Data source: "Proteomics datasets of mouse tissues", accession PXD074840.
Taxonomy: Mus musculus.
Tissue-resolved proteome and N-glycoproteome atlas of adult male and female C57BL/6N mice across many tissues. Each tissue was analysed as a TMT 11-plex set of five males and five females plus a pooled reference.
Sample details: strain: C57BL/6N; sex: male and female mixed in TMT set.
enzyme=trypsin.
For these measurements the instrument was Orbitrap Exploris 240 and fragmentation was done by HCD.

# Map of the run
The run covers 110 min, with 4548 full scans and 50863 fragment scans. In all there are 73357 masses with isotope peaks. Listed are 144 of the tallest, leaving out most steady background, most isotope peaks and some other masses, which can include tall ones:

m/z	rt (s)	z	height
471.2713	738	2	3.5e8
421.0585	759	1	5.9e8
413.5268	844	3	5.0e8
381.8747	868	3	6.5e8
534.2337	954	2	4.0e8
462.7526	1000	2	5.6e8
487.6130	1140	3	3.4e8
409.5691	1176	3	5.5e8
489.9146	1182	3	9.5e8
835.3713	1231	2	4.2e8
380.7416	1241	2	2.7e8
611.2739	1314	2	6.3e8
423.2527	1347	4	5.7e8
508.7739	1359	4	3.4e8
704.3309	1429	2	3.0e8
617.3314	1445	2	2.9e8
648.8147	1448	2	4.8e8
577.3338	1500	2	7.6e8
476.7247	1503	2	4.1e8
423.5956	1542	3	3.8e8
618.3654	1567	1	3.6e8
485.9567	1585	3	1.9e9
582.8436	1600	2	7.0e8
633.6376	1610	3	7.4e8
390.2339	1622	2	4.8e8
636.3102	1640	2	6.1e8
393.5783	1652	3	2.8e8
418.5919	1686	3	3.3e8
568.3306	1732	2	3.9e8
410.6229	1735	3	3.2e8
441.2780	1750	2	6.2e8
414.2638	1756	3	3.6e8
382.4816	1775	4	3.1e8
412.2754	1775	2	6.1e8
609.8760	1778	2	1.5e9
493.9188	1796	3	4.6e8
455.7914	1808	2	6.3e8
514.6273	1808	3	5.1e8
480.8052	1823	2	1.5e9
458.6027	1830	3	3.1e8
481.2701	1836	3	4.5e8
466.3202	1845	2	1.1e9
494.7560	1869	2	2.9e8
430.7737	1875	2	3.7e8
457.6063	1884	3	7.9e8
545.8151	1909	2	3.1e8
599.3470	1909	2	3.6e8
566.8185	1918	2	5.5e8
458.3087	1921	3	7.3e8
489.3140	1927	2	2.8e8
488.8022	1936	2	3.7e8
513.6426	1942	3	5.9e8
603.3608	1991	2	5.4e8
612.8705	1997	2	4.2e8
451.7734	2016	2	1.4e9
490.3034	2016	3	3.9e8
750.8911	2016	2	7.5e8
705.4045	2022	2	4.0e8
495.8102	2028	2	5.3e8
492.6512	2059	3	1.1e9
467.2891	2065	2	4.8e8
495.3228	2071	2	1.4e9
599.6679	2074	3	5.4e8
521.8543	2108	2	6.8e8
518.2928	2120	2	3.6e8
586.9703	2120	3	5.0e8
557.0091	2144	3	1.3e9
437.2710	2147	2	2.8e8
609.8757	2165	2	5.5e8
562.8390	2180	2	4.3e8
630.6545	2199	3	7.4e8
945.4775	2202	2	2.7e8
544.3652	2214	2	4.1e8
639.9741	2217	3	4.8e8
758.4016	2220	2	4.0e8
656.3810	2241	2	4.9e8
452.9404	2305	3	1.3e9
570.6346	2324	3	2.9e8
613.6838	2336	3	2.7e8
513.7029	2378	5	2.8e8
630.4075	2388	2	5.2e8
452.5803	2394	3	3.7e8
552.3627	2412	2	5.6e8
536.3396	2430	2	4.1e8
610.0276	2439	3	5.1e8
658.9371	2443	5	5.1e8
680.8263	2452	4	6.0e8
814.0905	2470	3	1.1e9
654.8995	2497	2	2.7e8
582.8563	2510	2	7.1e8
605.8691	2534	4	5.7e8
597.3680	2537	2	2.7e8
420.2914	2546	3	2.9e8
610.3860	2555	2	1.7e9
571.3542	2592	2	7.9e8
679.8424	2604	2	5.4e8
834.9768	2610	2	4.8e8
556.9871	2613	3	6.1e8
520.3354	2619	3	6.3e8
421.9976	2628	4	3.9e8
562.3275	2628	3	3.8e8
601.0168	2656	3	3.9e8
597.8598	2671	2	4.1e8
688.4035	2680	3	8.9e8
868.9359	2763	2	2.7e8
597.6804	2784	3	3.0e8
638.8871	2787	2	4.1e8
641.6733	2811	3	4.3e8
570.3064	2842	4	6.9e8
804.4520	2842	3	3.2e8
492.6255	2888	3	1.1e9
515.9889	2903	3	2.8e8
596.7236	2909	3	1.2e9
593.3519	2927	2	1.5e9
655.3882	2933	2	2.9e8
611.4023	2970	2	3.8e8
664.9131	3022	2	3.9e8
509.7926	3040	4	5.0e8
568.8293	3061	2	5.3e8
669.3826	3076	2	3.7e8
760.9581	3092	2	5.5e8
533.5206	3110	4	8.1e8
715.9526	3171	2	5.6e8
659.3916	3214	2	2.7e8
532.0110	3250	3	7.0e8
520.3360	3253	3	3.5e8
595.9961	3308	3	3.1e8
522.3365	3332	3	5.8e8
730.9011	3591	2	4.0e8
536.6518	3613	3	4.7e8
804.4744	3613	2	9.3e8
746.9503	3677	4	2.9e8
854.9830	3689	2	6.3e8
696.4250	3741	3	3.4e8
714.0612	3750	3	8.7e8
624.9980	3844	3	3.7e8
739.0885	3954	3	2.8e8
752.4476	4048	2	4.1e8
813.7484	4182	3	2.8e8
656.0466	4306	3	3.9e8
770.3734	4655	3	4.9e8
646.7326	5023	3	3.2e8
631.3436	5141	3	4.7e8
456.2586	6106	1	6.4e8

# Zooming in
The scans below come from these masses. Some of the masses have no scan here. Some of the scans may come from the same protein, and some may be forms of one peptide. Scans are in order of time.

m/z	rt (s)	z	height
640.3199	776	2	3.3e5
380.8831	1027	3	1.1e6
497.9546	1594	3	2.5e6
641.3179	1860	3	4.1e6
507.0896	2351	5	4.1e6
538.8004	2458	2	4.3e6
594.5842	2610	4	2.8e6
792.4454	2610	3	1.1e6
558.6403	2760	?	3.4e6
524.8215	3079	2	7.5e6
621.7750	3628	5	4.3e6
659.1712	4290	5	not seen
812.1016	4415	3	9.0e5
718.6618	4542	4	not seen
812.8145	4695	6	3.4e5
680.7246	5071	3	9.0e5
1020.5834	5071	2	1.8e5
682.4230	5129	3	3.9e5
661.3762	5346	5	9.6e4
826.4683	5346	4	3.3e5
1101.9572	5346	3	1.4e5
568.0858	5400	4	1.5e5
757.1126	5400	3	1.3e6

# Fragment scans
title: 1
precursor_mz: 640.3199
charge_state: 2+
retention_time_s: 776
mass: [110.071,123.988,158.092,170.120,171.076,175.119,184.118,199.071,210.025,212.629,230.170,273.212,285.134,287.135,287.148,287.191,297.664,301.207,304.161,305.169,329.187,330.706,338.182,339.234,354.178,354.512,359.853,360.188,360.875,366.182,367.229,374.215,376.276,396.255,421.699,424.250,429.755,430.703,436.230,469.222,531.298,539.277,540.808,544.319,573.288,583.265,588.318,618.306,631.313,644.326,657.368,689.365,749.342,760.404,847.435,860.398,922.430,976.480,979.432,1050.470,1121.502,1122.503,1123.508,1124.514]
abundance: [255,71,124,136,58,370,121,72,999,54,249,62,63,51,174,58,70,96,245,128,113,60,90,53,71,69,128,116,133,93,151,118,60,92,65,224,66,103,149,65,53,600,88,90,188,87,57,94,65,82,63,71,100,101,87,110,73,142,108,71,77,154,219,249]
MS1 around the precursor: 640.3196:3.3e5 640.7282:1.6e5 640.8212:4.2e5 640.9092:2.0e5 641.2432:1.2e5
Possible sequences:
1. (tmt)-ATEGTASEER, probability 99%
Source protein: CapZ-interacting protein (Rcsd1, Q3UZA1)
Identified fragments: 175.119 y1, 304.161 y2, 749.342 y7, 979.432 y9, 301.207 b1, 531.298 b3, 588.318 b4, 689.365 b5, 760.404 b6, 847.435 b7, 976.480 b8, 158.092 y1-NH3, 287.135 y2-NH3, 273.212 a1, 631.313 precursor-H2O++, 230.170 whole tag

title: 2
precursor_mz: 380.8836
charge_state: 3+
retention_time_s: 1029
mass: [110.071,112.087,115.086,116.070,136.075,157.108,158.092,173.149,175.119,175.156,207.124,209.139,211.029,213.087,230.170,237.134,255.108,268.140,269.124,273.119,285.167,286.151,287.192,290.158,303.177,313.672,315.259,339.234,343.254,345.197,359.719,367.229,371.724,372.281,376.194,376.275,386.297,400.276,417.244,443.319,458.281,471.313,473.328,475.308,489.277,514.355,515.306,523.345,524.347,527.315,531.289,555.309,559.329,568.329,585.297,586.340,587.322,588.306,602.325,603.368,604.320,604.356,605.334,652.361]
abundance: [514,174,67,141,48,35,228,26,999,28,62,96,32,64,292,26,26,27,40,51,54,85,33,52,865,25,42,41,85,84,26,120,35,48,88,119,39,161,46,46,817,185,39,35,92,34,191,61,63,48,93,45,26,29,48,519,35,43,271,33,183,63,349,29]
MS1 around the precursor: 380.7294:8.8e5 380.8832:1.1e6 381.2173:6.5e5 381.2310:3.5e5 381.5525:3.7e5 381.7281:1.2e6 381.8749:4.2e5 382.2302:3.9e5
Possible sequences:
1. (tmt)-AVDHINSR, probability 30%
Source protein: Gamma-enolase (Eno2, P17183), if the peptide is right
Identified fragments: 175.119 y1, 376.194 y3, 489.277 y4, 313.672 y5++, 400.276 b2, 515.306 b3, 652.361 b4, 157.108 y1-H2O, 158.092 y1-NH3, 372.281 a2, 110.071 imm. H, 112.087 imm. R-NH3, 230.170 whole tag

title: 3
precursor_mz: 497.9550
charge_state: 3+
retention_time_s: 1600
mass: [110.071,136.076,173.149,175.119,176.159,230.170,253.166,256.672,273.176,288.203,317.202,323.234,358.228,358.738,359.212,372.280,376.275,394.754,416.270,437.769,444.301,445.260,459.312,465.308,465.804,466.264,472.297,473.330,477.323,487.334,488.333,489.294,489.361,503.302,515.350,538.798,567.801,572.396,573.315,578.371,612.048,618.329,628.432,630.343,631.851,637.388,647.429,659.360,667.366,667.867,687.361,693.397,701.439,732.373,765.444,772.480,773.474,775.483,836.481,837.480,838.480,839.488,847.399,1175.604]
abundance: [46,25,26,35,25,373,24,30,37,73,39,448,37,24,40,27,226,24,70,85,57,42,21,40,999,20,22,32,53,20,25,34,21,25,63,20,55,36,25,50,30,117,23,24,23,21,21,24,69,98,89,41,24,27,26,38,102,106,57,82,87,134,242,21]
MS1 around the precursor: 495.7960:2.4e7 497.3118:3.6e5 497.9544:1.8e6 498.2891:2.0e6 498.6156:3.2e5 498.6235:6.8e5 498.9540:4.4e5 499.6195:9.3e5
Possible sequences:
1. (tmt)-SVSDNDIRK(tmt), probability 99%
Source protein: Transitional endoplasmic reticulum ATPase (Vcp, Q01853)
Identified fragments: 376.275 y1, 323.234 y3++, 437.769 y5++, 538.798 y7++, 317.202 b1, 416.270 b2, 503.302 b3, 618.329 b4, 732.373 b5, 847.399 b6, 515.350 y2-NH3, 628.432 y3-NH3, 230.170 whole tag

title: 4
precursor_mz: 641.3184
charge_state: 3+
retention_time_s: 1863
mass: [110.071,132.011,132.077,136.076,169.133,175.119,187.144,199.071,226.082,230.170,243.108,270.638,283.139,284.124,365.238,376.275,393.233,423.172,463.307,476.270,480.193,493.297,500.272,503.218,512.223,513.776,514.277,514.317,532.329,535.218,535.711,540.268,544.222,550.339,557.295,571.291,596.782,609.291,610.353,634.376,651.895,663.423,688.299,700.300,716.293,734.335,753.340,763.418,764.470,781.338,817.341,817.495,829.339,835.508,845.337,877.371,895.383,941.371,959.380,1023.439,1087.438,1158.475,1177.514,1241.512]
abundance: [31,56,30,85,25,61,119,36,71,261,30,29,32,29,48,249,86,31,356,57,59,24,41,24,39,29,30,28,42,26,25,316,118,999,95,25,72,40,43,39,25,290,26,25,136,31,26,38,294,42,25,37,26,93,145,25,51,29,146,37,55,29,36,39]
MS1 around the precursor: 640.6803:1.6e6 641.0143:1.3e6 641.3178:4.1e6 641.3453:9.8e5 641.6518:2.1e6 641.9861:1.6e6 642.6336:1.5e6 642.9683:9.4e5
Possible sequences: not identified

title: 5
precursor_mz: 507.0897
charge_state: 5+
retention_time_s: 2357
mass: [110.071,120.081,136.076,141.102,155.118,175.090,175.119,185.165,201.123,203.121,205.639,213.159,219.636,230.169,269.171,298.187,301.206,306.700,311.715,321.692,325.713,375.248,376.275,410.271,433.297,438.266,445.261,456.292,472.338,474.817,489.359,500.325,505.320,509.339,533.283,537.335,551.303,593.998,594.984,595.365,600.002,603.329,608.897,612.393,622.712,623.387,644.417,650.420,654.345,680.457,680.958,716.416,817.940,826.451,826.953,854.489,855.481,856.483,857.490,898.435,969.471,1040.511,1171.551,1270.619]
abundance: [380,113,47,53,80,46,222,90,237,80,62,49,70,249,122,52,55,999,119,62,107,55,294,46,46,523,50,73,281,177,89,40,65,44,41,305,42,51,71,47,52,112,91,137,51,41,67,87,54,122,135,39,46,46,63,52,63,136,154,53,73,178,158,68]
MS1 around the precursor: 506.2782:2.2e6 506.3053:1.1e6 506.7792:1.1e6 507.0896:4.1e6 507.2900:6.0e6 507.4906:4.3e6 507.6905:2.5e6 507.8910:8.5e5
Possible sequences:
1. (tmt)-AHVIVMAATNRPNSIDPALRR, probability 90%
Source protein: Transitional endoplasmic reticulum ATPase (Vcp, Q01853)
Identified fragments: 175.119 y1, 612.393 y5, 306.700 y5++, 826.451 y15++, 551.303 y15+++, 594.984 y16+++, 301.206 b1, 438.266 b2, 219.636 b2++, 537.335 b3, 269.171 b3++, 650.420 b4, 325.713 b4++, 375.248 b5++, 595.365 y5-NH3, 298.187 y5-NH3++, 817.940 y15-NH3++, 410.271 a2, 509.339 a3, 185.165 int(VI-CO), 201.123 int(SI), 213.159 int(VI), 110.071 imm. H, 230.169 whole tag, 826.953 y15++ 13C

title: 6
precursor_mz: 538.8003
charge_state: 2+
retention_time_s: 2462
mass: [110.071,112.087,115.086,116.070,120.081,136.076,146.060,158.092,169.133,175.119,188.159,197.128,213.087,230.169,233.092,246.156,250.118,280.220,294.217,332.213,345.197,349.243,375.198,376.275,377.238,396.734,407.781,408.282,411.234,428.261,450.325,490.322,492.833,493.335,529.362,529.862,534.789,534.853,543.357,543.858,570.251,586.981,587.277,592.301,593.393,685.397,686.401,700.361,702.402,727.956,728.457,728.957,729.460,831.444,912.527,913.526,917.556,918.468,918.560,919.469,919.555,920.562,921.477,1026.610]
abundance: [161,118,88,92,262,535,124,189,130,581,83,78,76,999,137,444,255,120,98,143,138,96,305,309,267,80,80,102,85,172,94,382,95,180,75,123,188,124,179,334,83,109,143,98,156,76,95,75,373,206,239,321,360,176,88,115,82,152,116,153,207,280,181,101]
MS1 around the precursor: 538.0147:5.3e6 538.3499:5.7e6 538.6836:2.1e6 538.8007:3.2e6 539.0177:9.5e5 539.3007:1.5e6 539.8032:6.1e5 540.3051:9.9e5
Possible sequences:
1. (tmt)-FLPDEAR, probability 98%
Source protein: NADH dehydrogenase [ubiquinone] 1 subunit C2 (Ndufc2, Q9CQ54)
Identified fragments: 175.119 y1, 246.156 y2, 375.198 y3, 587.277 y5, 700.361 y6, 377.238 b1, 490.322 b2, 702.402 b4, 831.444 b5, 158.092 y1-NH3, 570.251 y5-NH3, 349.243 a1, 112.087 imm. R-NH3, 120.081 imm. F, 230.169 whole tag

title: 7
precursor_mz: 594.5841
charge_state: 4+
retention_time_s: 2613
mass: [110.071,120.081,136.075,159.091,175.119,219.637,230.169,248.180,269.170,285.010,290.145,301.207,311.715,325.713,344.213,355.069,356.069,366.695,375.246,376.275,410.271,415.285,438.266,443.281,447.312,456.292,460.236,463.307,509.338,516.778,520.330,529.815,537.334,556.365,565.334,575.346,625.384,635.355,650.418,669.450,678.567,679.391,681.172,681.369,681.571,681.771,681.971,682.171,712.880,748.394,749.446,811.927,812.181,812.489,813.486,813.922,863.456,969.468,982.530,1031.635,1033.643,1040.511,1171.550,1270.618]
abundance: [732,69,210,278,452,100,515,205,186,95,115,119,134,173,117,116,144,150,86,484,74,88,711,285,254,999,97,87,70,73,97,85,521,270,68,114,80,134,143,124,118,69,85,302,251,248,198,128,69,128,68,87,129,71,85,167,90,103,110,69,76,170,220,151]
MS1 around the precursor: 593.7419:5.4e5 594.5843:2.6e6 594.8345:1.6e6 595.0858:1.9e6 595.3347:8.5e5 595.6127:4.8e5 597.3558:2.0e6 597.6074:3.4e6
Against scan 5, this peptide measures about 156.10 Da lighter. Recurring here: that scan's b2, b2++, b3, b3++, b4, b4++, b5++ and y1. Moved by the same mass: that scan's y5 to 456.292 (y4 here).
Possible sequences:
1. (tmt)-AHVIVMAATNRPNSIDPALR, probability 99%
Source protein: Transitional endoplasmic reticulum ATPase (Vcp, Q01853)
Identified fragments: 175.119 y1, 456.292 y4, 982.530 y9, 712.880 y13++, 813.922 y15++, 863.456 y16++, 301.207 b1, 438.266 b2, 219.637 b2++, 537.334 b3, 269.170 b3++, 650.418 b4, 325.713 b4++, 375.246 b5++, 410.271 a2, 509.338 a3, 110.071 imm. H, 230.169 whole tag

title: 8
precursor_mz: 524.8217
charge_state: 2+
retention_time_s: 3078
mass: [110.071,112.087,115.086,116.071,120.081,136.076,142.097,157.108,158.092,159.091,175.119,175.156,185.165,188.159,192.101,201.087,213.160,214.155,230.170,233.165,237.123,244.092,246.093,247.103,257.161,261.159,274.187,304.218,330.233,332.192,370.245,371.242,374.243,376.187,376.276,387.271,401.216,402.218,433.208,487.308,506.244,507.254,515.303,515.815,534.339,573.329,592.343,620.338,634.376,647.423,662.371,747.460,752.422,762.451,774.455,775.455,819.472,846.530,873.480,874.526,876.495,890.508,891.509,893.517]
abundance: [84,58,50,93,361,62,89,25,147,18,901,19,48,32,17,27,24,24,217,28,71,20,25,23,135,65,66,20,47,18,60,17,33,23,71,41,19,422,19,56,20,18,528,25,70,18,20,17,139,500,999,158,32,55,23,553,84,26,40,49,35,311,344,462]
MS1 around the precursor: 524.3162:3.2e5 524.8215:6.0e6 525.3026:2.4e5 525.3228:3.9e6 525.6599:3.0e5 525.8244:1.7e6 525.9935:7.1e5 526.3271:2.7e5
Possible sequences:
1. (tmt)-GDIFLVR, probability 99%
Source protein: Transitional endoplasmic reticulum ATPase (Vcp, Q01853)
Identified fragments: 175.119 y1, 274.187 y2, 387.271 y3, 534.339 y4, 647.423 y5, 762.451 y6, 402.218 b2, 515.303 b3, 662.371 b4, 775.455 b5, 874.526 b6, 157.108 y1-H2O, 158.092 y1-NH3, 257.161 y2-NH3, 370.245 y3-NH3, 487.308 a3, 634.376 a4, 747.460 a5, 846.530 a6, 515.815 precursor-H2O++, 185.165 int(LV-CO), 213.160 int(LV), 233.165 int(IF-CO), 261.159 int(IF), 374.243 int(IFL), 376.187 int(DIF), 112.087 imm. R-NH3, 120.081 imm. F, 230.170 whole tag

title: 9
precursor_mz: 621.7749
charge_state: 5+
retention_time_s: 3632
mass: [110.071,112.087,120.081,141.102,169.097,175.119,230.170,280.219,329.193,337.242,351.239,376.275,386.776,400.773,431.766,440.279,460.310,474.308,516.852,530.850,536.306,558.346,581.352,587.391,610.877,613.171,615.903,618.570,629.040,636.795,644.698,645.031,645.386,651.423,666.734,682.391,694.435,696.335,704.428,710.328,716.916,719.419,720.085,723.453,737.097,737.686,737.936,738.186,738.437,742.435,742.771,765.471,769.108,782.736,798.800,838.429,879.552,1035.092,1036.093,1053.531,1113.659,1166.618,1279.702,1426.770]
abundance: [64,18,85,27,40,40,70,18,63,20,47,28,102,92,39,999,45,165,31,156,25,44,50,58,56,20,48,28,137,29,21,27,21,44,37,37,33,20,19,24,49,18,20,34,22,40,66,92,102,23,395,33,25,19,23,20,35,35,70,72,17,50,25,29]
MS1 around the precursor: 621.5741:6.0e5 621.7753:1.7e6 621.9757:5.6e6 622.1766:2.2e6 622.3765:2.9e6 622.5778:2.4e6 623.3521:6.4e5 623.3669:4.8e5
Possible sequences:
1. (tmt)-K(tmt)NVFIIGATNRPDIIDPAILRPGR, probability 99%
Source protein: Transitional endoplasmic reticulum ATPase (Vcp, Q01853)
Identified fragments: 175.119 y1, 329.193 y3, 879.552 y8, 440.279 y8++, 610.877 y11++, 716.916 y13++, 644.698 y18+++, 682.391 y19+++, 720.085 y20+++, 769.108 y21+++, 351.239 b2++, 400.773 b3++, 474.308 b4++, 530.850 b5++, 587.391 b6++, 615.903 b7++, 651.423 b8++, 558.346 b11+++, 629.040 b13+++, 666.734 b14+++, 704.428 b15+++, 1113.659 b16++, 742.771 b16+++, 798.800 b18+++, 581.352 y5-NH3, 694.435 y6-NH3, 765.471 y7-NH3, 431.766 y8-NH3++, 141.102 int(PA-CO), 169.097 int(PA), 112.087 imm. R-NH3, 120.081 imm. F, 230.170 whole tag, 645.031 y18+++ 13C

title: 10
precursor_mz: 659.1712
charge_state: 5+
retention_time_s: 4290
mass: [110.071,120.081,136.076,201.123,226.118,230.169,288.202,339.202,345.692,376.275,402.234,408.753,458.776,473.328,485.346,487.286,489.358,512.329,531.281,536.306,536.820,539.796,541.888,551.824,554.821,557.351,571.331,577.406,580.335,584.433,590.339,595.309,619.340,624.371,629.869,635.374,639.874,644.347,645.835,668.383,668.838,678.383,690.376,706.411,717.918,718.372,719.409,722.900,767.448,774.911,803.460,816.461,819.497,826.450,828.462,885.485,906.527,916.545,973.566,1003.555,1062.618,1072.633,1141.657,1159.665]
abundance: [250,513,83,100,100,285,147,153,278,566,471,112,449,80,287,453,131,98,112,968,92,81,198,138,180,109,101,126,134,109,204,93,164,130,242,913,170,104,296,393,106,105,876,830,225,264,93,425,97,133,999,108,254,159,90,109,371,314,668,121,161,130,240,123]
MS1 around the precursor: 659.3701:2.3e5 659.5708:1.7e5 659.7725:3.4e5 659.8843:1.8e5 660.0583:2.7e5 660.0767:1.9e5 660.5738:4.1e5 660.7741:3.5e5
Possible sequences:
1. (tmt)-FGANAILGVSLAVC(cam)K(tmt)AGAAERDLPLYR with an M+1 precursor, probability 90%
Source protein: Gamma-enolase (Eno2, P17183)
Identified fragments: 619.340 b4, 690.376 b5, 803.460 b6, 916.545 b7, 973.566 b8, 1072.633 b9, 1159.665 b10, 487.286 b3-H2O, 1141.657 b10-H2O, 120.081 imm. F, 136.076 imm. Y, 230.169 whole tag

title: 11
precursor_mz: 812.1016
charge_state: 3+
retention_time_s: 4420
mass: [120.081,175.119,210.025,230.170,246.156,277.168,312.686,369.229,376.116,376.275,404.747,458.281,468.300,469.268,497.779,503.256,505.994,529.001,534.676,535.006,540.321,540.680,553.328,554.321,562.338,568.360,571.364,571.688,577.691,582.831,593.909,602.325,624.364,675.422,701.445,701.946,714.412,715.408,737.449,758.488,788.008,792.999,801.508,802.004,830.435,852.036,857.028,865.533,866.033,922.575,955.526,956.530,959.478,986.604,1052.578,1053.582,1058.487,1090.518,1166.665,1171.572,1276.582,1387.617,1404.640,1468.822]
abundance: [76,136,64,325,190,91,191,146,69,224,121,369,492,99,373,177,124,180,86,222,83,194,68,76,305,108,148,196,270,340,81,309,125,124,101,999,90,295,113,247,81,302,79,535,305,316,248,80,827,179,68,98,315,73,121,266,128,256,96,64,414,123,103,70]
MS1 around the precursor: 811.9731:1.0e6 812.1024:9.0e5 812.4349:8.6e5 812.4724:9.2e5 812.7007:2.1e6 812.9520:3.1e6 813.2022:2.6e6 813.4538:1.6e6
Possible sequences: not identified
A peptide near this m/z would explain some peaks: (tmt)-K(tmt)K(tmt)LETDISQIQGEMEDIVQEAR/4 at m/z 812.70, with 175.119 y1, 246.156 y2, 503.256 y4, 602.325 y5, 715.408 y6, 830.435 y7, 959.478 y8, 1090.518 y9, 1276.582 y11, 1404.640 y12

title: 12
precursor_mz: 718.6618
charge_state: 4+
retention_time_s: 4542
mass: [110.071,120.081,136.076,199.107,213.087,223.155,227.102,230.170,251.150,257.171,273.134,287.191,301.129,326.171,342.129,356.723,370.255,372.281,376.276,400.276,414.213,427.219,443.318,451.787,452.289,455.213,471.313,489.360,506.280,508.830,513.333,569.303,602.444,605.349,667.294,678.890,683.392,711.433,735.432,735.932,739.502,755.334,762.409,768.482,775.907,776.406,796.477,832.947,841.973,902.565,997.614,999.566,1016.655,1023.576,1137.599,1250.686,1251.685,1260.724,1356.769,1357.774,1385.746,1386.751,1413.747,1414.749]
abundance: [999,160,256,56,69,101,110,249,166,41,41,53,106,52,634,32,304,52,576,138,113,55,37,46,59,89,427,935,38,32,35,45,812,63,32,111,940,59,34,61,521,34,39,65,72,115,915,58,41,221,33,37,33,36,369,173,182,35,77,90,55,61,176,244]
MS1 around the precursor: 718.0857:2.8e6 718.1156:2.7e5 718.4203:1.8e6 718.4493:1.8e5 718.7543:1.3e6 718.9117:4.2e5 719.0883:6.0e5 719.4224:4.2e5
Possible sequences: no reliable match

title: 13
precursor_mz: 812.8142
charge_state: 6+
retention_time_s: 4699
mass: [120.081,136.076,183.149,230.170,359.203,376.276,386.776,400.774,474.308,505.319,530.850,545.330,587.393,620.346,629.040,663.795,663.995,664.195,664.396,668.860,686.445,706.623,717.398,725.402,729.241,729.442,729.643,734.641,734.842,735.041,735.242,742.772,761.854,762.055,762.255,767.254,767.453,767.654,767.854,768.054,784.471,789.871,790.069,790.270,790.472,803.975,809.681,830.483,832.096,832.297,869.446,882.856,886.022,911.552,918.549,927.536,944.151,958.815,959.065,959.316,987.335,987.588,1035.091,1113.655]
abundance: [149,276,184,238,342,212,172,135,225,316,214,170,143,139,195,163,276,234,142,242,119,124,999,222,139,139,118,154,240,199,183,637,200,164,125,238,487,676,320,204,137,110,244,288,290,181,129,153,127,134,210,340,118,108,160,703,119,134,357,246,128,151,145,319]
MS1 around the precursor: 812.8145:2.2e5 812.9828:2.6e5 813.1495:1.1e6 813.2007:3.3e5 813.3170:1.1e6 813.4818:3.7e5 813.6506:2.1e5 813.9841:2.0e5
Relative to scan 9, this peptide measures about 1767.00 Da heavier. Recurring here: scan 9's b3++, b4++, b5++, b6++, b13+++, b16++ and b16+++.
Possible sequences:
1. (tmt)-K(tmt)NVFIIGATNRPDIIDPAILRPGRLDQLIYIPLPDEK(tmt), probability 90%
Source protein: Transitional endoplasmic reticulum ATPase (Vcp, Q01853)
Identified fragments: 376.276 y1, 505.319 y2, 620.346 y3, 717.398 y4, 359.203 y4++, 830.483 y5, 927.536 y6, 882.856 y21+++, 400.774 b3++, 474.308 b4++, 530.850 b5++, 587.393 b6++, 629.040 b13+++, 1113.655 b16++, 742.772 b16+++, 120.081 imm. F, 136.076 imm. Y, 230.170 whole tag

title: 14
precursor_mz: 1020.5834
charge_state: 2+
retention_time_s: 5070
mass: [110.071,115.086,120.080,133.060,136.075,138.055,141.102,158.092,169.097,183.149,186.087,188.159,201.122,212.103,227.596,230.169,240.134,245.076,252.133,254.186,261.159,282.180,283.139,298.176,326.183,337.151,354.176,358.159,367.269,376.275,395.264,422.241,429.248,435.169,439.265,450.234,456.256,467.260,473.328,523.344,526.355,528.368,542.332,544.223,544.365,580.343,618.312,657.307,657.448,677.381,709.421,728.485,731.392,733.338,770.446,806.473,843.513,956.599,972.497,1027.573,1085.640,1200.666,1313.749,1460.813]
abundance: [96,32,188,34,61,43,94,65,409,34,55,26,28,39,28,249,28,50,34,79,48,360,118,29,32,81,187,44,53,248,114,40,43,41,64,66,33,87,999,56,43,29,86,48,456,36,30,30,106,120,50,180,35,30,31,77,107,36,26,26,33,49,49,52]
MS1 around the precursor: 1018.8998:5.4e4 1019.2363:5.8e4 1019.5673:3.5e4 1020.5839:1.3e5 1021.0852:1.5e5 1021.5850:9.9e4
Possible sequences:
1. NAPAIIFIDELDAIAPK(tmt), probability 99%
Source protein: Transitional endoplasmic reticulum ATPase (Vcp, Q01853)
Identified fragments: 376.275 y1, 473.328 y2, 544.365 y3, 657.448 y4, 728.485 y5, 843.513 y6, 956.599 y7, 1085.640 y8, 1200.666 y9, 1313.749 y10, 1460.813 y11, 186.087 b2, 283.139 b3, 354.176 b4, 467.260 b5, 580.343 b6, 526.355 y3-H2O, 337.151 b4-NH3, 450.234 b5-NH3, 158.092 a2, 326.183 a4, 439.265 a5, 141.102 int(AP-CO), 169.097 int(AP), 240.134 int(APA), 245.076 int(DE), 261.159 int(IF), 282.180 int(PAI), 358.159 int(IDE), 395.264 int(PAII), 542.332 int(PAIIF), 120.080 imm. F, 230.169 whole tag

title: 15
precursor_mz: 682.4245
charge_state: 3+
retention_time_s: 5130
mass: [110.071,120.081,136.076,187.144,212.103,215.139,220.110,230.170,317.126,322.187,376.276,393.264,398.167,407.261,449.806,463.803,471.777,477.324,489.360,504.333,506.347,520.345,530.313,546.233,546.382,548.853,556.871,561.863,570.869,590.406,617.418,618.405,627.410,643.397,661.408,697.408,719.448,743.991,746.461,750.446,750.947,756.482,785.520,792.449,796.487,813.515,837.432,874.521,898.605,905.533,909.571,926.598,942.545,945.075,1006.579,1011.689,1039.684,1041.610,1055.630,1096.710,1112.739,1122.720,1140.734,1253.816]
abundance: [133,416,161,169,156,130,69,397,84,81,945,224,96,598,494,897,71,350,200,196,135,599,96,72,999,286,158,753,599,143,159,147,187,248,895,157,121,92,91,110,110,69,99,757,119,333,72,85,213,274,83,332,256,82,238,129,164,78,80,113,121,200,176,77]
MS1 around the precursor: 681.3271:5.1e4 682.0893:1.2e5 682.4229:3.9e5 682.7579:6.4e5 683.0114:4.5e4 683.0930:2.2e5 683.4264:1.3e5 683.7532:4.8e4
Possible sequences:
1. (tmt)-RIVSQLLTLMDGLK(tmt), probability 99%
Source protein: Transitional endoplasmic reticulum ATPase (Vcp, Q01853)
Identified fragments: 376.276 y1, 489.360 y2, 546.382 y3, 661.408 y4, 792.449 y5, 905.533 y6, 1006.579 y7, 813.515 b5, 407.261 b5++, 926.598 b6, 463.803 b6++, 1039.684 b7, 520.345 b7++, 1140.734 b8, 570.869 b8++, 1253.816 b9, 627.410 b9++, 750.446 b11++, 643.397 y4-H2O, 796.487 b5-NH3, 909.571 b6-NH3, 1122.720 b8-H2O, 561.863 b8-H2O++, 618.405 b9-H2O++, 785.520 a5, 898.605 a6, 1011.689 a7, 1112.739 a8, 187.144 int(LT-CO), 215.139 int(LT), 230.170 whole tag, 750.947 b11++ 13C

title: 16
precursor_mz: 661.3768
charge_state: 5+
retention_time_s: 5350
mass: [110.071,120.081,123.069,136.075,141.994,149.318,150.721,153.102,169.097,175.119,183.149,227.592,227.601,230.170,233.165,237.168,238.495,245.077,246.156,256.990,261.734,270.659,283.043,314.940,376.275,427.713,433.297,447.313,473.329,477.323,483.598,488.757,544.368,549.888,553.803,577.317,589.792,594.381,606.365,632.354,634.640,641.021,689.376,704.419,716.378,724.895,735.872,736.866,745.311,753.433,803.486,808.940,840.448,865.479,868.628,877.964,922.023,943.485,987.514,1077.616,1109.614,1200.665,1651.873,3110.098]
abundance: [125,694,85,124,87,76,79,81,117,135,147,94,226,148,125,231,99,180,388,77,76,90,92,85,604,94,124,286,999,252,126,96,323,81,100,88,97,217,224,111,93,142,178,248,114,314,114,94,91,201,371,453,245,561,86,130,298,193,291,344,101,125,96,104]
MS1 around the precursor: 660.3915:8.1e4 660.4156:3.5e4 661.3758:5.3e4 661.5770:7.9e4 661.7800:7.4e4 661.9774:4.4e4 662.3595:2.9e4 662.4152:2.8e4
Against scan 14, this peptide measures about 1262.70 Da heavier. Shared peaks include that scan's y1, y2, y3 and y9.
Possible sequences:
1. (tmt)-AFEEAEK(tmt)NAPAIIFIDELDAIAPK(tmt), probability 99%
Source protein: Transitional endoplasmic reticulum ATPase (Vcp, Q01853)
Identified fragments: 376.275 y1, 473.329 y2, 237.168 y2++, 544.368 y3, 1200.665 y9, 577.317 b3, 632.354 b7++, 689.376 b8++, 724.895 b9++, 808.940 b11++, 865.479 b12++, 922.023 b13++, 1109.614 b16++, 716.378 b9-NH3++, 169.097 int(AP), 245.077 int(DE), 120.081 imm. F, 230.170 whole tag

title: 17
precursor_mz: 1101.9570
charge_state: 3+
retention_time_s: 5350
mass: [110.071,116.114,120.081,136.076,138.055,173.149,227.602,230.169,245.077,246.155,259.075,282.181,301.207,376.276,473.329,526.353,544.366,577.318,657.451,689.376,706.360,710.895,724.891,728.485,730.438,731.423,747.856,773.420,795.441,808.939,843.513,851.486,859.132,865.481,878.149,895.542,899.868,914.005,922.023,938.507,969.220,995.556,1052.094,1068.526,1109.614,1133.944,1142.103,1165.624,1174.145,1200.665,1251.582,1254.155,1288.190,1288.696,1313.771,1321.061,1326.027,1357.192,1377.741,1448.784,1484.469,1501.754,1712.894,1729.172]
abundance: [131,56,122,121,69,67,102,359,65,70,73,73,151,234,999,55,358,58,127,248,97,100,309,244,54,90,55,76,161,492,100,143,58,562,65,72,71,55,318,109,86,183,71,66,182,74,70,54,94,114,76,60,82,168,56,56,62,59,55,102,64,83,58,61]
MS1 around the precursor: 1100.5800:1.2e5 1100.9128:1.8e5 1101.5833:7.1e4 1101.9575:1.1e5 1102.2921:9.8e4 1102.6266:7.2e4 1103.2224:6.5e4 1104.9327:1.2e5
Possible sequences:
1. (tmt)-AFEEAEK(tmt)NAPAIIFIDELDAIAPK(tmt) with an M+1 precursor, probability 99%
Source protein: Transitional endoplasmic reticulum ATPase (Vcp, Q01853)
Identified fragments: 376.276 y1, 473.329 y2, 544.366 y3, 657.451 y4, 728.485 y5, 843.513 y6, 1200.665 y9, 301.207 b1, 577.318 b3, 706.360 b4, 1377.741 b8, 689.376 b8++, 1448.784 b9, 724.891 b9++, 773.420 b10++, 808.939 b11++, 865.481 b12++, 922.023 b13++, 995.556 b14++, 1052.094 b15++, 1109.614 b16++, 1174.145 b17++, 1288.190 b19++, 526.353 y3-H2O, 1165.624 b17-NH3++, 245.077 int(DE), 282.181 int(PAI), 120.081 imm. F, 230.169 whole tag, 1288.696 b19++ 13C

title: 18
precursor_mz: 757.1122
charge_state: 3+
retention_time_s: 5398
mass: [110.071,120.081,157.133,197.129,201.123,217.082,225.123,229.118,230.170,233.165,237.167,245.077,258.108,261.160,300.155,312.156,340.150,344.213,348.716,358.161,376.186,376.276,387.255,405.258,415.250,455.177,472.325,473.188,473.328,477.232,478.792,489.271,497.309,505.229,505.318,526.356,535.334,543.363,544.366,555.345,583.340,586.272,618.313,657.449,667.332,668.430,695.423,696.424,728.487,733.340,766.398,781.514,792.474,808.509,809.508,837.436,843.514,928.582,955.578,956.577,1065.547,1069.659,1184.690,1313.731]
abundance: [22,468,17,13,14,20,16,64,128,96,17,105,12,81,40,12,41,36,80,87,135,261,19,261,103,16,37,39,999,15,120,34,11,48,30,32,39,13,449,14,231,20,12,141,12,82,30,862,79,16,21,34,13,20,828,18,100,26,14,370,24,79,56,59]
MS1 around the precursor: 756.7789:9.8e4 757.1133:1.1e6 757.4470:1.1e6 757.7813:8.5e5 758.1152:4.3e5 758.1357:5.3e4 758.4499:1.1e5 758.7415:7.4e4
Compared with scan 14, the neutral mass is about 229.16 Da heavier. The peaks in common include scan 14's y1, y2, y3, y4, y5 and y6. Shifted by that mass: that scan's b2 to 415.250, b4 to 583.340, b5 to 696.424, b6 to 809.508.
Possible sequences:
1. (tmt)-NAPAIIFIDELDAIAPK(tmt), probability 99%
Source protein: Transitional endoplasmic reticulum ATPase (Vcp, Q01853)
Identified fragments: 376.276 y1, 473.328 y2, 237.167 y2++, 544.366 y3, 657.449 y4, 728.487 y5, 843.514 y6, 344.213 b1, 415.250 b2, 583.340 b4, 696.424 b5, 809.508 b6, 956.577 b7, 1069.659 b8, 1184.690 b9, 1313.731 b10, 526.356 y3-H2O, 792.474 b6-NH3, 387.255 a2, 555.345 a4, 668.430 a5, 781.514 a6, 928.582 a7, 201.123 int(ID-CO), 217.082 int(DE-CO), 229.118 int(ID), 233.165 int(IF-CO), 245.077 int(DE), 261.160 int(IF), 300.155 int(LDA), 340.150 int(IDE-H2O), 358.161 int(IDE), 376.186 int(FID), 473.188 int(DELD), 489.271 int(IFID), 505.229 int(FIDE), 120.081 imm. F, 230.170 whole tag

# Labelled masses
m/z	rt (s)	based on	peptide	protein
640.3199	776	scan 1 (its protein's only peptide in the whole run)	(tmt)-ATEGTASEER	Rcsd1 (rests on one peptide)
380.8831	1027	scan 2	(tmt)-AVDHINSR (only a guess)	Eno2, if the peptide is right
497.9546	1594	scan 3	(tmt)-SVSDNDIRK(tmt)	Vcp
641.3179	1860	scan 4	not assigned	-
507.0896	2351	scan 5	(tmt)-AHVIVMAATNRPNSIDPALRR	Vcp
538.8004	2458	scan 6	(tmt)-FLPDEAR	Ndufc2
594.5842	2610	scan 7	(tmt)-AHVIVMAATNRPNSIDPALR	Vcp
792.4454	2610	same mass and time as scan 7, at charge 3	(tmt)-AHVIVMAATNRPNSIDPALR	Vcp
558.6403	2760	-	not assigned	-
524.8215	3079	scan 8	(tmt)-GDIFLVR	Vcp
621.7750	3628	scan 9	(tmt)-K(tmt)NVFIIGATNRPDIIDPAILRPGR	Vcp
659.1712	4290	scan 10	(tmt)-FGANAILGVSLAVC(cam)K(tmt)AGAAERDLPLYR with an M+1 precursor	Eno2
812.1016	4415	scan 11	not assigned	-
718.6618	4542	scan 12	not assigned	-
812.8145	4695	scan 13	(tmt)-K(tmt)NVFIIGATNRPDIIDPAILRPGRLDQLIYIPLPDEK(tmt)	Vcp
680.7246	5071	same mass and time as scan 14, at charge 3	NAPAIIFIDELDAIAPK(tmt)	Vcp
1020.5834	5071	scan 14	NAPAIIFIDELDAIAPK(tmt)	Vcp
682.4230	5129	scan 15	(tmt)-RIVSQLLTLMDGLK(tmt)	Vcp
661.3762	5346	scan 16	(tmt)-AFEEAEK(tmt)NAPAIIFIDELDAIAPK(tmt)	Vcp
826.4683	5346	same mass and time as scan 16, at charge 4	(tmt)-AFEEAEK(tmt)NAPAIIFIDELDAIAPK(tmt)	Vcp
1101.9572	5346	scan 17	(tmt)-AFEEAEK(tmt)NAPAIIFIDELDAIAPK(tmt) with an M+1 precursor	Vcp
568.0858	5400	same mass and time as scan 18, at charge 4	(tmt)-NAPAIIFIDELDAIAPK(tmt)	Vcp
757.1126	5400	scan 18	(tmt)-NAPAIIFIDELDAIAPK(tmt)	Vcp

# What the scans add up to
- Scans 3, 5, 7, 8, 9, 13, 14, 15, 16, 17 and 18: 9 peptides of Transitional endoplasmic reticulum ATPase (Vcp, Q01853). These scans cover residues 149-155, 289-312, 323-336, 339-359, 615-651 and 746-754 of its 806 residues.